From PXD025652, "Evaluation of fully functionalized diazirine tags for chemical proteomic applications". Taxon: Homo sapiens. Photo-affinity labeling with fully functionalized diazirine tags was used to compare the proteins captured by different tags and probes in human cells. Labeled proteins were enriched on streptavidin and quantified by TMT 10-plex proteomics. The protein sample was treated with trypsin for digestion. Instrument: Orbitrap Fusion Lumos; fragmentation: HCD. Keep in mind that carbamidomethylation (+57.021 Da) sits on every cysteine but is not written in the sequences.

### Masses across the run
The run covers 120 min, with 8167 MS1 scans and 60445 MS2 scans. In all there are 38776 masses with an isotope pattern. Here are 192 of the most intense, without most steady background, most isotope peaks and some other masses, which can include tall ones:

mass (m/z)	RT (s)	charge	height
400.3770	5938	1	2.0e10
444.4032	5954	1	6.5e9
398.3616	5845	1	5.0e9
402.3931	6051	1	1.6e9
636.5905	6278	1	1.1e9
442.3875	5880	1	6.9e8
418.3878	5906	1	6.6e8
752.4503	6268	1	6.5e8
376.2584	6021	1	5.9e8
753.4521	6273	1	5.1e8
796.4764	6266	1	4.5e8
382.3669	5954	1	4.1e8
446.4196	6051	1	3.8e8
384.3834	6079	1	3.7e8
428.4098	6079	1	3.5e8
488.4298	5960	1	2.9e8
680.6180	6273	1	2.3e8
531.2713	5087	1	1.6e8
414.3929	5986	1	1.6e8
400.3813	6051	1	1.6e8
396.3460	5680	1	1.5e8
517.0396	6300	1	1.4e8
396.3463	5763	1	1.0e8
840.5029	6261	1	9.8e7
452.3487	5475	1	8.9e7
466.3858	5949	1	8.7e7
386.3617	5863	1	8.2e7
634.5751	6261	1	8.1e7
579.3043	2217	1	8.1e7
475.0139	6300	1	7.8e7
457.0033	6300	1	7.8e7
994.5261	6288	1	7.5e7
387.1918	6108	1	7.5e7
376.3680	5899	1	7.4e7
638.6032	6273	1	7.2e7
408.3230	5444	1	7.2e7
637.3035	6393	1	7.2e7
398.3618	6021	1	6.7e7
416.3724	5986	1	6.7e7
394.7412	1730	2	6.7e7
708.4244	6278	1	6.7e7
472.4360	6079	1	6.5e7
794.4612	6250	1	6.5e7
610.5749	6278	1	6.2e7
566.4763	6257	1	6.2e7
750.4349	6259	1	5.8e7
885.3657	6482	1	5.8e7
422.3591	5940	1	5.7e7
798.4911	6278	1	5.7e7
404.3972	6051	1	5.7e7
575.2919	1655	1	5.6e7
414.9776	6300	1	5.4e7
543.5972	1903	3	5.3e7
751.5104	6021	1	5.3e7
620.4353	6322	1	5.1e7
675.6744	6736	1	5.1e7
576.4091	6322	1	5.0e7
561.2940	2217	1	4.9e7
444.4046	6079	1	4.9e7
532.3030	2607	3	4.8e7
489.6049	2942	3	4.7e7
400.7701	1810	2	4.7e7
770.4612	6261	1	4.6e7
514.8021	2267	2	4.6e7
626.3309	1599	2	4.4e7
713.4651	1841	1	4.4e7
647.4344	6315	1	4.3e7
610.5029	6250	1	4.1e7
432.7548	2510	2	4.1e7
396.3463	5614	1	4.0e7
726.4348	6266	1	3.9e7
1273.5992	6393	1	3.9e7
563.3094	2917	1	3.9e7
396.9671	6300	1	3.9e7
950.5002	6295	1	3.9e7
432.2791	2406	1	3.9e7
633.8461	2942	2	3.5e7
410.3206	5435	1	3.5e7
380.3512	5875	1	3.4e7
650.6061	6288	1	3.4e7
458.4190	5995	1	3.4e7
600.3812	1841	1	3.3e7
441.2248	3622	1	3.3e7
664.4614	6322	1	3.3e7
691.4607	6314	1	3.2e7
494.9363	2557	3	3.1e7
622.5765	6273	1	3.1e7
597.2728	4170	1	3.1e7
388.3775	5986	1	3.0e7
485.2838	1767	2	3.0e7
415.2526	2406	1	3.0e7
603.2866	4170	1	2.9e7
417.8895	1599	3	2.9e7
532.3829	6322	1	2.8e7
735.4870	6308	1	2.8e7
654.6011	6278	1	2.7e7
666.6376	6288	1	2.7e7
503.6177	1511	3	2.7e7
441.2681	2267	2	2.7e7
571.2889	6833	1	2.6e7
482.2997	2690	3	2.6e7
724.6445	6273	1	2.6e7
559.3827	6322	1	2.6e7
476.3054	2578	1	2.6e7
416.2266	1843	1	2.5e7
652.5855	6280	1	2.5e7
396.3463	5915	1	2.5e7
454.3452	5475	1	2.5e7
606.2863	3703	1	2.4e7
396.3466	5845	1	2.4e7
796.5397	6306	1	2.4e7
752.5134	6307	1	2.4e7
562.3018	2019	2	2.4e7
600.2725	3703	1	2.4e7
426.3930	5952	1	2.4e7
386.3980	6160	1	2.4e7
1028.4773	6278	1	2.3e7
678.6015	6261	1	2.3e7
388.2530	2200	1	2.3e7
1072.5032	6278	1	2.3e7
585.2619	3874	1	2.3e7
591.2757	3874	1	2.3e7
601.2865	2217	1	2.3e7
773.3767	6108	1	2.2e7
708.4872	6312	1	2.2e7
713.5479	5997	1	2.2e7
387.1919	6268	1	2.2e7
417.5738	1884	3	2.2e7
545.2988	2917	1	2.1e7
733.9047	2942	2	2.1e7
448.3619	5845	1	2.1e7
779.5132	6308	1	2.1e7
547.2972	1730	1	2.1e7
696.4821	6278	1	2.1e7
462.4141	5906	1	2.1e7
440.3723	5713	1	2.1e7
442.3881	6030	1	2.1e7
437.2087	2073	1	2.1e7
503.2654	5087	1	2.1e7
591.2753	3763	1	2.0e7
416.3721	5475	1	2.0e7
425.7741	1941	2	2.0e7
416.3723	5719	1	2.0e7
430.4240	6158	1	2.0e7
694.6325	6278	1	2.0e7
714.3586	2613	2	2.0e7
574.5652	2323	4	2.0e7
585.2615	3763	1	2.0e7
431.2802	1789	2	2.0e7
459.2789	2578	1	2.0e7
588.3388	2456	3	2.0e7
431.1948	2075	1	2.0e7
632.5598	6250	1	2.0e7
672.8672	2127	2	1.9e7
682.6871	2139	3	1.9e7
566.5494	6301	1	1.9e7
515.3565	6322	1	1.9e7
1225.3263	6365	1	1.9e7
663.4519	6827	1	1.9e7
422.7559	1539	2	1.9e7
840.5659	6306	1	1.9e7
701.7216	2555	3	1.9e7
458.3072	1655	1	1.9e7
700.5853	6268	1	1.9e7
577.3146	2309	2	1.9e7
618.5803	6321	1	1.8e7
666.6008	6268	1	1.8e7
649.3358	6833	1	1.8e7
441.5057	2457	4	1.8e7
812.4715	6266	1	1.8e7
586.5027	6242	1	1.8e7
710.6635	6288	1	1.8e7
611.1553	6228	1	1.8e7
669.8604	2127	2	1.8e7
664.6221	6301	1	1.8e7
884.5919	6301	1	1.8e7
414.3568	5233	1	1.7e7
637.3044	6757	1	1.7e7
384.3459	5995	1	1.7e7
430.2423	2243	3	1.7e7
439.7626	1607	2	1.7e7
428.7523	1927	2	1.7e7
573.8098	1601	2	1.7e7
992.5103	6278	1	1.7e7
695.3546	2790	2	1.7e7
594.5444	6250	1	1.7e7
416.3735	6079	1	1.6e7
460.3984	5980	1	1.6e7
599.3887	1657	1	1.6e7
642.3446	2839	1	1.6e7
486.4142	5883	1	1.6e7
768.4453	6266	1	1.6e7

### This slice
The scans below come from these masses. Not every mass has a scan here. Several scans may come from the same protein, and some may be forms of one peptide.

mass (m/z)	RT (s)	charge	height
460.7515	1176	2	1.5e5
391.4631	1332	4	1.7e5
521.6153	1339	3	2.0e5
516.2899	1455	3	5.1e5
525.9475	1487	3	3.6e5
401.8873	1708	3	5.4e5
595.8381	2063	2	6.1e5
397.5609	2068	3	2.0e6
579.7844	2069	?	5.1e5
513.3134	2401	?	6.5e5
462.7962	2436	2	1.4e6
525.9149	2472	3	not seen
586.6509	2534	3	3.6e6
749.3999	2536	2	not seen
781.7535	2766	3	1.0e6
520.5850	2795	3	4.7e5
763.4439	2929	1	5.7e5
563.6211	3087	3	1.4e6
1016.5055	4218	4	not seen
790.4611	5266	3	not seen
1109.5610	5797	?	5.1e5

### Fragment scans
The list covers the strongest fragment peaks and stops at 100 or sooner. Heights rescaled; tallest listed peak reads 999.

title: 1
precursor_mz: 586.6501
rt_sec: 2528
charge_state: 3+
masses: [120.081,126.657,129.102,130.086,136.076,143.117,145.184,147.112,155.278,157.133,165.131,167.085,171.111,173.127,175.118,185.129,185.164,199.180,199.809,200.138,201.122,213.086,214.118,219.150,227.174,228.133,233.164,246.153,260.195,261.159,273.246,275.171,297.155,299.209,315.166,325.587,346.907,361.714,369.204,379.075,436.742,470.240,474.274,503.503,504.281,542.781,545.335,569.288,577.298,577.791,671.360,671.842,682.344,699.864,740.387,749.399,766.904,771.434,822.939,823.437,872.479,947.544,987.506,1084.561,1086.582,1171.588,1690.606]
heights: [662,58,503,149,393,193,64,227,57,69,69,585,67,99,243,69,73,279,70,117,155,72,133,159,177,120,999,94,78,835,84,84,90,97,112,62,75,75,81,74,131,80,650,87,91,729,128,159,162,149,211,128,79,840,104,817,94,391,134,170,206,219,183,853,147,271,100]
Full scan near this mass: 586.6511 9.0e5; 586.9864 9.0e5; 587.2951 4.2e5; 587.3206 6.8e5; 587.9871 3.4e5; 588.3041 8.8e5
What each peak is: 175.118 [y(1)] | 545.335 [y(4)] | 872.479 [y(7)] | 436.742 [y(7)++] | 542.781 [y(9)++] | 1171.588 [y(10)] | 671.360 [y(12)++] | 699.864 [y(13)++] | 749.399 [y(14)++] | 822.939 [y(15)++] | 261.159 [b(2)] | 474.274 [b(5)] | 771.434 [b(8)] | 987.506 [b(10)] | 1084.561 [b(11)] | 200.138 [y(3)-NH3++] | 577.298 [y(10)-H2O++] | 577.791 [y(10)-NH3++] | 740.387 [y(14)-H2O++] | 233.164 [a(2)] | 143.117 [int GL-CO] | 171.111 [int GL] | 173.127 [int LS-CO] | 201.122 [int LS] | 213.086 [int PD] | 214.118 [int VGG] | 228.133 [int GGL] | 315.166 [int GGLS] | 120.081 [F immonium] | 823.437 [y(15)++ 13C]
Proposed peptides: {"IFVGGLSPDTPEEKIR": "almost certain"}

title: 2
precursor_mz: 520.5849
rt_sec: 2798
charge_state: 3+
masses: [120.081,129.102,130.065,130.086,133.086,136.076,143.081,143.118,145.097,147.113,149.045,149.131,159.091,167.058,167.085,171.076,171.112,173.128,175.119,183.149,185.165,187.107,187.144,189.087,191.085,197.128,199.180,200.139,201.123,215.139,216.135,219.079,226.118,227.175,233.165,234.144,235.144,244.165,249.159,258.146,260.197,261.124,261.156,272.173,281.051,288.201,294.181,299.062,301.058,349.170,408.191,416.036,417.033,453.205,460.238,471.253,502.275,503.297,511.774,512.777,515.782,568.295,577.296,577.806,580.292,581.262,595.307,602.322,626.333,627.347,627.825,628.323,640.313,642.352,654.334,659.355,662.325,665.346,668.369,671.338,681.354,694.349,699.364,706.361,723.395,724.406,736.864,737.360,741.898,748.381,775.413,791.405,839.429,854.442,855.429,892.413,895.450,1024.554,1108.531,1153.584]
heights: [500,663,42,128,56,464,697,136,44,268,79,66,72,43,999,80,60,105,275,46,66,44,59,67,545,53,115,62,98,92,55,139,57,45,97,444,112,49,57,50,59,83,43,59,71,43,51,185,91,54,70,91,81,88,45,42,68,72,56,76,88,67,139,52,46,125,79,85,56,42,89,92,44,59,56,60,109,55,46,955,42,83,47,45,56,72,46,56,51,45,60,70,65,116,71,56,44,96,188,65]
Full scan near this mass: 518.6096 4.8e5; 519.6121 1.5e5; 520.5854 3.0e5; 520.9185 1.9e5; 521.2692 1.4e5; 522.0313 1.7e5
What each peak is: 147.113 [y(1)] | 234.144 [y(2)] | 349.170 [y(3)] | 595.307 [y(5)] | 723.395 [y(6)] | 854.442 [y(7)] | 1024.554 [y(9)] | 512.777 [y(9)++] | 1153.584 [y(10)] | 577.296 [y(10)++] | 627.825 [y(11)++] | 671.338 [y(12)++] | 736.864 [y(13)++] | 219.079 [b(2)] | 129.102 [y(1)-H2O] | 130.086 [y(1)-NH3] | 216.135 [y(2)-H2O] | 568.295 [y(10)-H2O++] | 662.325 [y(12)-H2O++] | 191.085 [a(2)] | 120.081 [F immonium] | 628.323 [y(11)++ 13C] | 737.360 [y(13)++ 13C]
Proposed peptides: {"SMSTEGLMKFVDSK": "almost certain"}

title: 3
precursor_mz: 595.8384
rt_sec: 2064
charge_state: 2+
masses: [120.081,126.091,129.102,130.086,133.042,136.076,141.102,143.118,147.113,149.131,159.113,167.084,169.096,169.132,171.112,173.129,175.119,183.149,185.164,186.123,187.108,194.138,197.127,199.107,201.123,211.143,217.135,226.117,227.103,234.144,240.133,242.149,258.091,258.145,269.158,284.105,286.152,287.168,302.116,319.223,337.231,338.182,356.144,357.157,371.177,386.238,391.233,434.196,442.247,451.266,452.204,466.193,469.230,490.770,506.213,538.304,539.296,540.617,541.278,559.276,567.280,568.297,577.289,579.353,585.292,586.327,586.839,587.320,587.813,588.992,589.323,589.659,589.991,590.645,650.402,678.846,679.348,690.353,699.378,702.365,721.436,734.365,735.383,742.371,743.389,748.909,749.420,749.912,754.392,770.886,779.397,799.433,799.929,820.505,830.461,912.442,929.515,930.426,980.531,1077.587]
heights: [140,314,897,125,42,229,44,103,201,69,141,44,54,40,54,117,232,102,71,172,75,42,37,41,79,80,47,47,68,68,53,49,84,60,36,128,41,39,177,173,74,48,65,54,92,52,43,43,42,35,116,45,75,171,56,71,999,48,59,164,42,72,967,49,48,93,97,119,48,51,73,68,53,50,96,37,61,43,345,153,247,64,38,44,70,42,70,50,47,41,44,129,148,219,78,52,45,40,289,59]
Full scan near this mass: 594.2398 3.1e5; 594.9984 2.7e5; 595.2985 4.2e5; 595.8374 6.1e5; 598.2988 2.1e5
What each peak is: 175.119 [y(1)] | 338.182 [y(2)] | 451.266 [y(3)] | 650.402 [y(5)] | 721.436 [y(6)] | 820.505 [y(7)] | 980.531 [y(8)] | 490.770 [y(8)++] | 1077.587 [y(9)] | 539.296 [y(9)++] | 211.143 [b(2)] | 371.177 [b(3)] | 541.278 [b(5)] | 183.149 [a(2)] | 586.839 [precursor-H2O++] | 587.320 [precursor-NH3++] | 242.149 [int VAA] | 357.157 [int PCV] | 133.042 [C(cam) immonium] | 136.076 [Y immonium]
Proposed peptides: {"LPCVAAKIYR": "almost certain"}

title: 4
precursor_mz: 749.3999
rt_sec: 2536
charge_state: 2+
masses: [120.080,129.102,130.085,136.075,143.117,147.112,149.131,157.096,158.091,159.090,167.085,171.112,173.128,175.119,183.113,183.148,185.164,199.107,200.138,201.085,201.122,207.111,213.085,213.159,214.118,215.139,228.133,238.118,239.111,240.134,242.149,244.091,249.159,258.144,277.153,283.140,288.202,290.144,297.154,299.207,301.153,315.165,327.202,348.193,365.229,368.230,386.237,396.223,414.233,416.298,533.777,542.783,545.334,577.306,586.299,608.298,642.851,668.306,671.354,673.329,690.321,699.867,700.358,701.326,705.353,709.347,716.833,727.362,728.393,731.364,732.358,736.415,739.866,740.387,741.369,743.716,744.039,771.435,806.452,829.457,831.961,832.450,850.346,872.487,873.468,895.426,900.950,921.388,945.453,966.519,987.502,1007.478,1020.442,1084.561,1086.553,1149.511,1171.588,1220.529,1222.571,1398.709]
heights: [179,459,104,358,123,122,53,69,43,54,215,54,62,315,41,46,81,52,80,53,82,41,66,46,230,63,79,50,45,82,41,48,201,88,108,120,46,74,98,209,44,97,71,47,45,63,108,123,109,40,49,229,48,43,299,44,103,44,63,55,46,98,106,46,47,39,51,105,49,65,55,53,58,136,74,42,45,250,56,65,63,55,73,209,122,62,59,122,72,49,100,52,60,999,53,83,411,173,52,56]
Against scan 1, this peptide measures about 260.14 Da lighter. The peaks in common include scan 1's y(1), y(4), y(7), y(9)++, y(10), y(12)++ and y(13)++. Shifted by that mass: that scan's b(10) to 727.362 (b(8) here).
What each peak is: 175.119 [y(1)] | 288.202 [y(2)] | 416.298 [y(3)] | 545.334 [y(4)] | 771.435 [y(6)] | 872.487 [y(7)] | 987.502 [y(8)] | 1084.561 [y(9)] | 542.783 [y(9)++] | 1171.588 [y(10)] | 586.299 [y(10)++] | 642.851 [y(11)++] | 671.354 [y(12)++] | 1398.709 [y(13)] | 699.867 [y(13)++] | 157.096 [b(2)] | 214.118 [b(3)] | 327.202 [b(4)] | 414.233 [b(5)] | 727.362 [b(8)] | 158.091 [y(1)-NH3] | 533.777 [y(9)-H2O++] | 396.223 [b(5)-H2O] | 608.298 [b(7)-H2O] | 709.347 [b(8)-H2O] | 129.102 [a(2)] | 299.207 [a(4)] | 386.237 [a(5)] | 740.387 [precursor-H2O++] | 143.117 [int GL-CO] | 171.112 [int GL] | 173.128 [int LS-CO] | 183.113 [int LS-H2O] | 199.107 [int TP] | 201.122 [int LS] | 213.085 [int PD] | 228.133 [int GGL] | 240.134 [int EK-H2O] | 258.144 [int EK] | 315.165 [int GGLS]
Proposed peptides: {"VGGLSPDTPEEKIR": "almost certain"}

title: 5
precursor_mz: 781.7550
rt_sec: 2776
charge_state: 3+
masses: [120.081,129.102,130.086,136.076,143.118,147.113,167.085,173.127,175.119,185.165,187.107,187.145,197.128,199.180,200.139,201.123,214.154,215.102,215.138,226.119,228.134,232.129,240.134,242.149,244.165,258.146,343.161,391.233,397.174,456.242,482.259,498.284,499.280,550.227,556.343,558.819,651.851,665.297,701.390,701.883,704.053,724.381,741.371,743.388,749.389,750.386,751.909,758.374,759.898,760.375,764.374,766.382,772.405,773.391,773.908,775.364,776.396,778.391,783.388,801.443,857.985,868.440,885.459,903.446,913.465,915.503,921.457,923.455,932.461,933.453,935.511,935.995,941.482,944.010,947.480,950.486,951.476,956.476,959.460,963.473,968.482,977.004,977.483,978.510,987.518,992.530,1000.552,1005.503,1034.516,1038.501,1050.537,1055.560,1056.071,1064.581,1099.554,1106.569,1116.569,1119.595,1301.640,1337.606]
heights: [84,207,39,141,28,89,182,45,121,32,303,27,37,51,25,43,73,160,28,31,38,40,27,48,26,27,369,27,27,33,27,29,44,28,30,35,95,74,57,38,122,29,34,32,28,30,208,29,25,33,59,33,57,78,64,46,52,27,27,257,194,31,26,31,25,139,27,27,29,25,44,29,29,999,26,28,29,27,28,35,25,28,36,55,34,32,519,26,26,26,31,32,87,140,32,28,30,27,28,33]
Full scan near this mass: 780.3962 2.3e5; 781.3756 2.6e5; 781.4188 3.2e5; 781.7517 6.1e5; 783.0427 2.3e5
What each peak is: nothing assigned
Proposed peptides: unknown

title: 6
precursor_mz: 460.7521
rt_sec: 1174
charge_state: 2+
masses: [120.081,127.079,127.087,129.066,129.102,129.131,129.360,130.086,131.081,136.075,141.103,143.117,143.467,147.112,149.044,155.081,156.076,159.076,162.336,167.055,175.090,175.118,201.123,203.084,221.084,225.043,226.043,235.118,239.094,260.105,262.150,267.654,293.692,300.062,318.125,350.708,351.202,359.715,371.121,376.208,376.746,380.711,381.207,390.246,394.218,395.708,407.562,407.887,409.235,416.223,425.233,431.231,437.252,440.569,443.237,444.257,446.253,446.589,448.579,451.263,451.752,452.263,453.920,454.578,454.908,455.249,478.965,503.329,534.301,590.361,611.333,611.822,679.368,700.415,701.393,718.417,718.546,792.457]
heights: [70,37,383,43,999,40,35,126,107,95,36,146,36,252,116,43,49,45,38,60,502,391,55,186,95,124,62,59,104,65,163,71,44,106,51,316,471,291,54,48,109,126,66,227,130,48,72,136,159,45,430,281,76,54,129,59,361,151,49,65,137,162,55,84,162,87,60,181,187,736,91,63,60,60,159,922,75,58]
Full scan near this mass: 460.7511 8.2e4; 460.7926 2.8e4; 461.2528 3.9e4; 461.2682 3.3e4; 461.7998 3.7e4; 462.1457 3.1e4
What each peak is: 175.118 [y(1)] | 262.150 [y(2)] | 390.246 [y(3)] | 503.329 [y(4)] | 590.361 [y(5)] | 718.417 [y(6)] | 359.715 [y(6)++] | 425.233 [y(7)++] | 203.084 [b(2)] | 700.415 [y(6)-H2O] | 701.393 [y(6)-NH3] | 350.708 [y(6)-H2O++] | 351.202 [y(6)-NH3++] | 416.223 [y(7)-H2O++] | 175.090 [a(2)] | 451.752 [precursor-H2O++] | 201.123 [int SL] | 260.105 [int MQ]
Proposed peptides: {"AMQSLKSR": "almost certain"}

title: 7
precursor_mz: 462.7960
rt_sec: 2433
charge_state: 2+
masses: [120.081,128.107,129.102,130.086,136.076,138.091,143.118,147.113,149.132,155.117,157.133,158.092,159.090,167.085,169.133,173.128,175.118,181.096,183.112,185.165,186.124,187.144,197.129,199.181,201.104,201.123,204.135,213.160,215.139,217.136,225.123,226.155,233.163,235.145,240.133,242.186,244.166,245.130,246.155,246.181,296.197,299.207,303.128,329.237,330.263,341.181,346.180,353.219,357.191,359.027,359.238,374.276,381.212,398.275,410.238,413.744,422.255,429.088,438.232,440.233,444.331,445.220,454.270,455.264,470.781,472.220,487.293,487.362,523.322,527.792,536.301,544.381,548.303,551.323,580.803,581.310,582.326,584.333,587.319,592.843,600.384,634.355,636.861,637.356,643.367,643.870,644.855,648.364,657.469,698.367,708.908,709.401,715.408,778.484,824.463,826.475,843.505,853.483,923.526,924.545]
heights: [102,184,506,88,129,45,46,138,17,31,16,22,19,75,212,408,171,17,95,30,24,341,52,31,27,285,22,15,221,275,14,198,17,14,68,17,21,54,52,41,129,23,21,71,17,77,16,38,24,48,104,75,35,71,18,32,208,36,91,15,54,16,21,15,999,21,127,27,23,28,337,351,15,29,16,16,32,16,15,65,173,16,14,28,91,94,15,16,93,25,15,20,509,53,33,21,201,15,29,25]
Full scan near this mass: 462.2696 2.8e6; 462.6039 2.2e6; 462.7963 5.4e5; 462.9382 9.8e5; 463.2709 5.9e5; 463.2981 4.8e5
What each peak is: 147.113 [y(1)] | 246.181 [y(2)] | 374.276 [y(3)] | 487.362 [y(4)] | 544.381 [y(5)] | 657.469 [y(6)] | 329.237 [y(6)++] | 381.212 [b(4)] | 438.232 [b(5)] | 551.323 [b(6)] | 778.484 [b(8)] | 129.102 [y(1)-H2O] | 130.086 [y(1)-NH3] | 240.133 [a(3)] | 353.219 [a(4)] | 410.238 [a(5)] | 523.322 [a(6)]
Proposed peptides: {"(-17.03)-QGVLGIKVK": "highly likely"}
Apparently also in the isolation window: VTIMPKDIQLAR [z=3] - 175.118 [y(1)] | 201.123 [b(2)] | 246.155 [y(2)] | 359.238 [y(3)] | 600.384 [y(5)] | 715.408 [y(6)] | 843.505 [y(7)]

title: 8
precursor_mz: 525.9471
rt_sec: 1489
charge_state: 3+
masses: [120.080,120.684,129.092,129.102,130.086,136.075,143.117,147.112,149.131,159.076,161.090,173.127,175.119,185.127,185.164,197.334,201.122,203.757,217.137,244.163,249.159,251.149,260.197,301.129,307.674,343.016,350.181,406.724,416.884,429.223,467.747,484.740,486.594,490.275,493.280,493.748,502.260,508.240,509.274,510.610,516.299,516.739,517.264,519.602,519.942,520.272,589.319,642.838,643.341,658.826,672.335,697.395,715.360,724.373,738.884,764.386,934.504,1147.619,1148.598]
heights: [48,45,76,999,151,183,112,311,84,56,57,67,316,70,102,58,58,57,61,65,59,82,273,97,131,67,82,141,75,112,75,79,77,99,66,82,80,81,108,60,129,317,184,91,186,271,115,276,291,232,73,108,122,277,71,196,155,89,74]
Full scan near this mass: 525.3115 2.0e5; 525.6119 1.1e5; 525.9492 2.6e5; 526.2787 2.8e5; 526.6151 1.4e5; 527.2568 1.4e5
What each peak is: 147.112 [y(1)] | 260.197 [y(2)] | 764.386 [y(6)] | 934.504 [y(8)] | 467.747 [y(8)++] | 1147.619 [y(10)] | 642.838 [y(11)++] | 724.373 [y(12)++] | 429.223 [b(3)] | 350.181 [b(6)++] | 406.724 [b(7)++] | 658.826 [b(11)++] | 715.360 [b(12)++] | 129.102 [y(1)-H2O] | 130.086 [y(1)-NH3] | 519.942 [precursor-H2O+++] | 520.272 [precursor-NH3+++] | 136.075 [Y immonium] | 643.341 [y(11)++ 13C]
Proposed peptides: {"KYHNVGLSKCEIK": "almost certain"}

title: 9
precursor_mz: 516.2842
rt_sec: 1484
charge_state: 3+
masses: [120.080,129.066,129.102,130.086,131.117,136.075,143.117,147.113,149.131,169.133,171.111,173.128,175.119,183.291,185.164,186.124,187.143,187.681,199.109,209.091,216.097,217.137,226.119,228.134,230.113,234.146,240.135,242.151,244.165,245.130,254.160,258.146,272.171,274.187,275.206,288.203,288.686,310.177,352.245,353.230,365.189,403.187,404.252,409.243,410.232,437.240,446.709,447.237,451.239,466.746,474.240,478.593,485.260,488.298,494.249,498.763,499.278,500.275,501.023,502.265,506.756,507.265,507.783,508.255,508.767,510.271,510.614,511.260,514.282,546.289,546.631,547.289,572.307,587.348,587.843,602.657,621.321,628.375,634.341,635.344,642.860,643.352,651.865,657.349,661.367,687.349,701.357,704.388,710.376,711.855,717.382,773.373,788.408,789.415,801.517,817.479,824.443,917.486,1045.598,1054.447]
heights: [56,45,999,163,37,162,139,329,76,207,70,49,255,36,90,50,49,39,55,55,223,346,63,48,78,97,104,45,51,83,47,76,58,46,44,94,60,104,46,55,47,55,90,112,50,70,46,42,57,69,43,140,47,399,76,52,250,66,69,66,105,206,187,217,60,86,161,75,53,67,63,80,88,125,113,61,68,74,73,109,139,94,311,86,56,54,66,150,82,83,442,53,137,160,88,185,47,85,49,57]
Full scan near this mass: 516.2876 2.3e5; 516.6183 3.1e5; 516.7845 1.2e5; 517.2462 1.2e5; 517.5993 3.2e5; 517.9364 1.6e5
What each peak is: 147.113 [y(1)] | 234.146 [y(2)] | 404.252 [y(4)] | 917.486 [y(8)] | 1045.598 [y(9)] | 587.348 [y(10)++] | 651.865 [y(11)++] | 717.382 [y(12)++] | 478.593 [y(12)+++] | 245.130 [b(2)] | 502.265 [b(4)] | 572.307 [b(9)++] | 657.349 [b(11)++] | 129.102 [y(1)-H2O] | 130.086 [y(1)-NH3] | 514.282 [y(9)-H2O++] | 642.860 [y(11)-H2O++] | 643.352 [y(11)-NH3++] | 217.137 [a(2)] | 510.614 [precursor-NH3+++] | 240.135 [int GLS-H2O] | 258.146 [int GLS] | 136.075 [Y immonium]
Proposed peptides: {"IMEKKYHNVGLSK": "almost certain"}

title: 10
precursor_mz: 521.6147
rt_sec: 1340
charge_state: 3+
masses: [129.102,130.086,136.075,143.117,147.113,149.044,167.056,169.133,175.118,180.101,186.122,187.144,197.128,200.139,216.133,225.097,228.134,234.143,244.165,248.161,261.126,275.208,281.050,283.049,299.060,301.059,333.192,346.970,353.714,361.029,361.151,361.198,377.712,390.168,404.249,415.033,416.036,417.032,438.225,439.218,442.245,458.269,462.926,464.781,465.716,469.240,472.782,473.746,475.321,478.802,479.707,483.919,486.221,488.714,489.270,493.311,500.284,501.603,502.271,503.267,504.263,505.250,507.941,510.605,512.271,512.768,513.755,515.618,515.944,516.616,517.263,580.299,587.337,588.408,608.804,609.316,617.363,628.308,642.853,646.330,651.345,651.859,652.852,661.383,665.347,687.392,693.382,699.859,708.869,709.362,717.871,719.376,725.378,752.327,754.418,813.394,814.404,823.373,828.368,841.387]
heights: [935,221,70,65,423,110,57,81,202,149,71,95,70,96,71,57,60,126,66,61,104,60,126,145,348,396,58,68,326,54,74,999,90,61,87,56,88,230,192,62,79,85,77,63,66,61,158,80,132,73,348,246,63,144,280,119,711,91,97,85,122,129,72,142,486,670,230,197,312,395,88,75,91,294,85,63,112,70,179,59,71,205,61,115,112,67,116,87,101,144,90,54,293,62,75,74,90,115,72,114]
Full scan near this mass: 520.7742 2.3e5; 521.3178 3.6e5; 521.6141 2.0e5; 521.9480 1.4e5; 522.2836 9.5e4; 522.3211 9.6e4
Against scan 9, this peptide measures about 15.99 Da heavier. The peaks in common include that scan's y(1), y(2), y(4), y(10)++ and y(11)++. Shifted by that mass, divided by the ion's charge: that scan's b(2) to 261.126, b(9)++ to 580.299, b(11)++ to 665.347, y(12)++ to 725.378, y(12)+++ to 483.919.
What each peak is: 147.113 [y(1)] | 234.143 [y(2)] | 404.249 [y(4)] | 617.363 [y(6)] | 754.418 [y(7)] | 377.712 [y(7)++] | 587.337 [y(10)++] | 651.859 [y(11)++] | 725.378 [y(12)++] | 483.919 [y(12)+++] | 261.126 [b(2)] | 390.168 [b(3)] | 473.746 [b(7)++] | 580.299 [b(9)++] | 608.804 [b(10)++] | 665.347 [b(11)++] | 708.869 [b(12)++] | 129.102 [y(1)-H2O] | 130.086 [y(1)-NH3] | 216.133 [y(2)-H2O] | 642.853 [y(11)-H2O++] | 693.382 [y(12)-CH4SO++] | 197.128 [b(2)-CH4SO] | 699.859 [b(12)-H2O++] | 500.284 [precursor-CH4SO+++] | 515.618 [precursor-H2O+++] | 515.944 [precursor-NH3+++] | 136.075 [Y immonium]
Proposed peptides: {"IM(+15.99)EKKYHNVGLSK": "almost certain"}

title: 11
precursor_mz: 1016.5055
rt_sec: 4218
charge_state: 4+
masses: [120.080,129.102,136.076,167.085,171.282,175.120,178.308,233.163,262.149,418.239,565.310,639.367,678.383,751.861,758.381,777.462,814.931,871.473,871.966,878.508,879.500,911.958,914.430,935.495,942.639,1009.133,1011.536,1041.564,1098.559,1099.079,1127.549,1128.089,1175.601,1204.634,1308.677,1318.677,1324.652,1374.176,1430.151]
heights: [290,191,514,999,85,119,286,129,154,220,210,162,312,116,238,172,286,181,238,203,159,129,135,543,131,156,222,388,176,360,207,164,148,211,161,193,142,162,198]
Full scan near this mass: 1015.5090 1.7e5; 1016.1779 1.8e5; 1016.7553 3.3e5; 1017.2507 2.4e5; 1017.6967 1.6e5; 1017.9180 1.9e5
What each peak is: 175.120 [y(1)] | 262.149 [y(2)] | 418.239 [y(4)] | 565.310 [y(5)] | 678.383 [y(6)] | 777.462 [y(7)] | 878.508 [y(8)] | 1041.564 [y(9)] | 1204.634 [y(10)] | 1318.677 [y(11)] | 639.367 [b(5)] | 758.381 [b(14)++] | 814.931 [b(15)++] | 871.473 [b(16)++] | 935.495 [b(17)++] | 1098.559 [b(19)++] | 120.080 [F immonium] | 136.076 [Y immonium]
Proposed peptides: {"AK(+42.05)NPWPNVDAHSGVLLQYYGMTEMNYYTVLFGVSR": "less likely"}

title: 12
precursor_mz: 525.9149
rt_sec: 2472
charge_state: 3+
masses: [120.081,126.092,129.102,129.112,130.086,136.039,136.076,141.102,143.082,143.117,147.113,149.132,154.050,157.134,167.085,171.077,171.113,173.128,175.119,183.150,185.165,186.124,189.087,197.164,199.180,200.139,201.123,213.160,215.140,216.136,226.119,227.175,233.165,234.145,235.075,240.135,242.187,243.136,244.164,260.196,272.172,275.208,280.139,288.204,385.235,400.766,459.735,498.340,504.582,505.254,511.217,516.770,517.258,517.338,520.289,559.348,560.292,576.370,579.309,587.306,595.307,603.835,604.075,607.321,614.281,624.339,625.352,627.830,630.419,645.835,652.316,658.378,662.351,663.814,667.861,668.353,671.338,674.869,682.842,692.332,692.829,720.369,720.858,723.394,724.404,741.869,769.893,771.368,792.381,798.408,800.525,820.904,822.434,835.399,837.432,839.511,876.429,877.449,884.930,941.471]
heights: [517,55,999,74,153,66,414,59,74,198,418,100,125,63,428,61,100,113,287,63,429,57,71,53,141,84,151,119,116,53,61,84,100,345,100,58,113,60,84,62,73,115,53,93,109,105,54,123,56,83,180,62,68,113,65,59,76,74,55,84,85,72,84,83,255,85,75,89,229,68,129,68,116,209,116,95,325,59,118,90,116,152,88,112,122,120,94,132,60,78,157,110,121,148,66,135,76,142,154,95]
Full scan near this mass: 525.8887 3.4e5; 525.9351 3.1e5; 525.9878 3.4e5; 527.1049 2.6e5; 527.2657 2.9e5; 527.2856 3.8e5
Compared with scan 2, the neutral mass is about 15.99 Da heavier. Recurring here: that scan's y(1), y(2), y(5), y(6), y(11)++ and y(12)++. Shifted by that mass: scan 2's b(2) to 235.075.
What each peak is: 147.113 [y(1)] | 234.145 [y(2)] | 595.307 [y(5)] | 723.394 [y(6)] | 627.830 [y(11)++] | 671.338 [y(12)++] | 235.075 [b(2)] | 614.281 [b(11)++] | 129.102 [y(1)-H2O] | 130.086 [y(1)-NH3] | 216.136 [y(2)-H2O] | 837.432 [y(7)-NH3] | 171.077 [b(2)-CH4SO] | 504.582 [precursor-CH4SO+++] | 120.081 [F immonium]
Proposed peptides: {"SM(+15.99)STEGLMKFVDSK": "almost certain"}

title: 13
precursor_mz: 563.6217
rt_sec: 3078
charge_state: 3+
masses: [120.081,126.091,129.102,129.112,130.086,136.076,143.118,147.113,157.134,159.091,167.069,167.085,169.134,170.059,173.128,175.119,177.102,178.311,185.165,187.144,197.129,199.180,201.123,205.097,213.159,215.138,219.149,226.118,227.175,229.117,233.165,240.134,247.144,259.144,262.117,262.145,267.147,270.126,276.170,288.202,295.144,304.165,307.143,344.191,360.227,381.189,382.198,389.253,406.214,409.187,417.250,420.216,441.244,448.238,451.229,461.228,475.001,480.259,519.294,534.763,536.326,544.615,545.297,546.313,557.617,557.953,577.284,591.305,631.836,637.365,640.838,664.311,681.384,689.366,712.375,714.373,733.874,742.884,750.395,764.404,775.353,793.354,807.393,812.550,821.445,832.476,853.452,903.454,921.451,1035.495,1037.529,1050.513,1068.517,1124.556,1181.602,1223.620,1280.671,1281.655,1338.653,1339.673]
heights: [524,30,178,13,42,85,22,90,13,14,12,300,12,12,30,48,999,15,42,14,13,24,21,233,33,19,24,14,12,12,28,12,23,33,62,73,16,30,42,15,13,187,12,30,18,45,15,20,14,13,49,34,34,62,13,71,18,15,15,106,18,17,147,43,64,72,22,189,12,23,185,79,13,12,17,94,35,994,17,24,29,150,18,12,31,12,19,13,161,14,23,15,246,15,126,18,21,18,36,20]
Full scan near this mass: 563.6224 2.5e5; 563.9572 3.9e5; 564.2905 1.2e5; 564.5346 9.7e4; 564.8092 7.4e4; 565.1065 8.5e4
What each peak is: 147.113 [y(1)] | 448.238 [y(4)] | 577.284 [y(5)] | 664.311 [y(6)] | 793.354 [y(7)] | 921.451 [y(8)] | 461.228 [y(8)++] | 1068.517 [y(9)] | 534.763 [y(9)++] | 1181.602 [y(10)] | 591.305 [y(10)++] | 1280.671 [y(11)] | 640.838 [y(11)++] | 742.884 [y(13)++] | 544.615 [y(14)+++] | 205.097 [b(2)] | 262.117 [b(3)] | 409.187 [b(4)] | 129.102 [y(1)-H2O] | 130.086 [y(1)-NH3] | 775.353 [y(7)-H2O] | 1050.513 [y(9)-H2O] | 631.836 [y(11)-H2O++] | 733.874 [y(13)-H2O++] | 750.395 [b(7)-H2O] | 177.102 [a(2)] | 381.189 [a(4)] | 557.617 [precursor-H2O+++] | 185.165 [int VL-CO] | 213.159 [int VL] | 219.149 [int FV-CO] | 247.144 [int FV] | 276.170 [int FK] | 304.165 [int GFV] | 360.227 [int FVL] | 389.253 [int LFK] | 417.250 [int GFVL] | 120.081 [F immonium] | 557.953 [precursor-H2O+++ 13C]
Proposed peptides: {"GFGFVLFKESESVDK": "almost certain"}

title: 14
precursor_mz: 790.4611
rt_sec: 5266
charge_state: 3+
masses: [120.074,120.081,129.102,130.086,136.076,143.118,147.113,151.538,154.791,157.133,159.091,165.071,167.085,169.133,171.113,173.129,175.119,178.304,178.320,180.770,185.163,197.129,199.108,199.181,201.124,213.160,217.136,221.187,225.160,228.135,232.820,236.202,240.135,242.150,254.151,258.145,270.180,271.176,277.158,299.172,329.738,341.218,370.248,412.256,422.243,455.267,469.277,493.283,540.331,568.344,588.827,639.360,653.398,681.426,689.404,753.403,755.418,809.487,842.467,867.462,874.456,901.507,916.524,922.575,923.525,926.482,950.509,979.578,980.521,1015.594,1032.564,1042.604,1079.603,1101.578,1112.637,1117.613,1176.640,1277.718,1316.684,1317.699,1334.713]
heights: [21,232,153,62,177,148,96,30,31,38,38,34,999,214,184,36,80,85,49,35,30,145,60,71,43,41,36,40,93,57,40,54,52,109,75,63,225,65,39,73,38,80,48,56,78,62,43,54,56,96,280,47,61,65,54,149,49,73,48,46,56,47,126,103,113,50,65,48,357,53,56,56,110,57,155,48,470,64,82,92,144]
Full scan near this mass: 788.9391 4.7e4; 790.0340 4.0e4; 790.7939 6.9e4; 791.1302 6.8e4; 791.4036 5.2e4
What each peak is: 147.113 [y(1)] | 422.243 [y(3)] | 493.283 [y(4)] | 753.403 [y(6)] | 980.521 [y(9)] | 1079.603 [y(10)] | 1176.640 [y(11)] | 588.827 [y(11)++] | 639.360 [y(12)++] | 1334.713 [y(13)] | 901.507 [y(18)++] | 171.113 [b(2)] | 270.180 [b(3)] | 341.218 [b(4)] | 455.267 [b(6)] | 568.344 [b(7)] | 681.426 [b(8)] | 809.487 [b(10)] | 922.575 [b(11)] | 129.102 [y(1)-H2O] | 130.086 [y(1)-NH3] | 258.145 [y(2)-NH3] | 916.524 [y(9)-CH4SO] | 1015.594 [y(10)-CH4SO] | 1316.684 [y(13)-H2O] | 1317.699 [y(13)-NH3] | 143.118 [a(2)] | 169.133 [int PV-CO] | 185.163 [int LV-CO] | 197.129 [int PV] | 199.108 [int TP] | 213.160 [int LV] | 228.135 [int VAG] | 242.150 [int IGA] | 254.151 [int PVG] | 299.172 [int AGGI] | 120.081 [F immonium]
Proposed peptides: {"GLVAGGIIGALLGTPVGGLLM(+15.99)AFQK": "almost certain"}

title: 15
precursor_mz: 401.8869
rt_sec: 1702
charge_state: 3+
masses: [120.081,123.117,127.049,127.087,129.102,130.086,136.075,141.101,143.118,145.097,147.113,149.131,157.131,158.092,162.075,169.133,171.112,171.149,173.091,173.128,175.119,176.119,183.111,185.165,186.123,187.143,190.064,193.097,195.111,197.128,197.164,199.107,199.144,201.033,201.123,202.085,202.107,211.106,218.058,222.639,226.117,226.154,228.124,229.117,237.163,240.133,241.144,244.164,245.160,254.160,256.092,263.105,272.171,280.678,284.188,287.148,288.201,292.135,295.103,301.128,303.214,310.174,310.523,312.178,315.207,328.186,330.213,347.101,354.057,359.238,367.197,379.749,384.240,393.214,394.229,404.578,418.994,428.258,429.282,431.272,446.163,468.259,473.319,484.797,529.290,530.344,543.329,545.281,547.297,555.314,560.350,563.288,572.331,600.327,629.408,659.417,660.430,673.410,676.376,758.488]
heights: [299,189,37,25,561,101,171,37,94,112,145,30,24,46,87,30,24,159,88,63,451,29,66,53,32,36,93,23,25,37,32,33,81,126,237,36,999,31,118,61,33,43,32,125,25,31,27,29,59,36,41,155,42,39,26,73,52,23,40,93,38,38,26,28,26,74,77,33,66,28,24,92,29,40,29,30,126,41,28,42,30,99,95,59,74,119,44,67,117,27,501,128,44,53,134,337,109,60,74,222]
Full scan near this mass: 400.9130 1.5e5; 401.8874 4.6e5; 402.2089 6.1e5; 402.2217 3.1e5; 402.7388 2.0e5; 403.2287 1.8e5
What each peak is: 175.119 [y(1)] | 288.201 [y(2)] | 473.319 [y(4)] | 237.163 [y(4)++] | 560.350 [y(5)] | 280.678 [y(5)++] | 659.417 [y(6)] | 330.213 [y(6)++] | 758.488 [y(7)] | 379.749 [y(7)++] | 429.282 [y(8)++] | 218.058 [b(2)] | 347.101 [b(3)] | 446.163 [b(4)] | 158.092 [y(1)-NH3] | 543.329 [y(5)-NH3] | 484.797 [y(9)-H2O++] | 190.064 [a(2)] | 310.174 [int EVV-H2O] | 328.186 [int EVV]
Proposed peptides: {"GCEVVVSGKLR": "almost certain"}

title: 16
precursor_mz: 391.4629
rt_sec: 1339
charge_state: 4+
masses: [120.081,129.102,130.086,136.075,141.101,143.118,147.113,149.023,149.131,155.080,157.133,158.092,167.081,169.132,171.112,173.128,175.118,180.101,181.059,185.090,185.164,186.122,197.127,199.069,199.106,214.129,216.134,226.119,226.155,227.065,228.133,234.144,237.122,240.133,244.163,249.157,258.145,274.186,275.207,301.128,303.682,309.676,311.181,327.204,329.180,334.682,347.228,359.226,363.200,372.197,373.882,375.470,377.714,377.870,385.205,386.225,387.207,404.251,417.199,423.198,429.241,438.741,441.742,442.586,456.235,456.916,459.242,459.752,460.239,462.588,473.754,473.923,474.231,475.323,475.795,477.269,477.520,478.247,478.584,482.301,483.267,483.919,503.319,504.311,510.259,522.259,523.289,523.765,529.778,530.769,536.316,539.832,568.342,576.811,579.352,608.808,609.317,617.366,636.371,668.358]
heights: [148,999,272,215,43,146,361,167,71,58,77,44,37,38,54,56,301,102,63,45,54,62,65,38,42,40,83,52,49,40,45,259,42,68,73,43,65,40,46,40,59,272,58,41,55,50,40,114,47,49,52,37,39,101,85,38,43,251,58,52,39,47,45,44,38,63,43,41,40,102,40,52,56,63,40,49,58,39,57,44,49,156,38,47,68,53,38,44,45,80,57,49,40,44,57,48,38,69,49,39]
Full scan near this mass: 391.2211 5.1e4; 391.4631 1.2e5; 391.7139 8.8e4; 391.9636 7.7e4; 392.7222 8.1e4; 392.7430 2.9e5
Same neutral mass as scan 10, in a different charge state and at about the same time. Shared peaks include that scan's b(7)++, b(10)++, y(1), y(2), y(4), y(6), y(7)++ and y(12)+++.
What each peak is: 147.113 [y(1)] | 234.144 [y(2)] | 347.228 [y(3)] | 404.251 [y(4)] | 503.319 [y(5)] | 617.366 [y(6)] | 377.714 [y(7)++] | 459.242 [y(8)++] | 523.289 [y(9)++] | 483.919 [y(12)+++] | 473.754 [b(7)++] | 530.769 [b(8)++] | 387.207 [b(9)+++] | 608.808 [b(10)++] | 129.102 [y(1)-H2O] | 130.086 [y(1)-NH3] | 216.134 [y(2)-H2O] | 197.127 [b(2)-CH4SO] | 522.259 [b(8)-NH3++] | 240.133 [int GLS-H2O] | 258.145 [int GLS] | 136.075 [Y immonium]
Proposed peptides: {"IM(+15.99)EKKYHNVGLSK": "almost certain"}

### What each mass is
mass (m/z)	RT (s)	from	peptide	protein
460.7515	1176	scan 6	AMQSLKSR	RPS10 (or a close relative)
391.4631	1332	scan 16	IM(+15.99)EKKYHNVGLSK	HNRNPD
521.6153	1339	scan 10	IM(+15.99)EKKYHNVGLSK	HNRNPD
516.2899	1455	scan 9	IMEKKYHNVGLSK	HNRNPD
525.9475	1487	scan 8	KYHNVGLSKCEIK	HNRNPD
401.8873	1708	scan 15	GCEVVVSGKLR	RPS3
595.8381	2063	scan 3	LPCVAAKIYR	CS
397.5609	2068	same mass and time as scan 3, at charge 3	LPCVAAKIYR	CS
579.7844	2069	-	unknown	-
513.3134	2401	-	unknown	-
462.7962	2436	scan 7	(-17.03)-QGVLGIKVK	RPS3
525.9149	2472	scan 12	SM(+15.99)STEGLMKFVDSK	CS
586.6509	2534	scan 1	IFVGGLSPDTPEEKIR	HNRNPD
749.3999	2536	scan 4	VGGLSPDTPEEKIR	HNRNPD
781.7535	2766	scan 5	unknown	-
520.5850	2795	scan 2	SMSTEGLMKFVDSK	CS
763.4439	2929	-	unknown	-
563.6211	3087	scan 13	GFGFVLFKESESVDK	HNRNPD
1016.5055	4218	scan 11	AK(+42.05)NPWPNVDAHSGVLLQYYGMTEMNYYTVLFGVSR (only a guess)	CS, if the peptide is right
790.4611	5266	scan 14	GLVAGGIIGALLGTPVGGLLM(+15.99)AFQK	TIMMDC1
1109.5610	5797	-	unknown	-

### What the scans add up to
- Scans 1, 4, 8, 9, 10, 13 and 16: 5 peptides of Heterogeneous nuclear ribonucleoprotein D0 (HNRNPD, Q14103). These scans cover residues 139-153, 184-199 and 239-255 of its 355 residues.
- Scans 2, 3 and 12: 2 peptides of Citrate synthase, mitochondrial (CS, O75390). These scans cover residues 209-218 and 451-464 of its 466 residues. Scan 11 may belong here too.
- Scans 7 and 15: 2 peptides of Small ribosomal subunit protein uS3 (RPS3, P23396). These scans cover residues 133-143 and 179-187 of its 243 residues.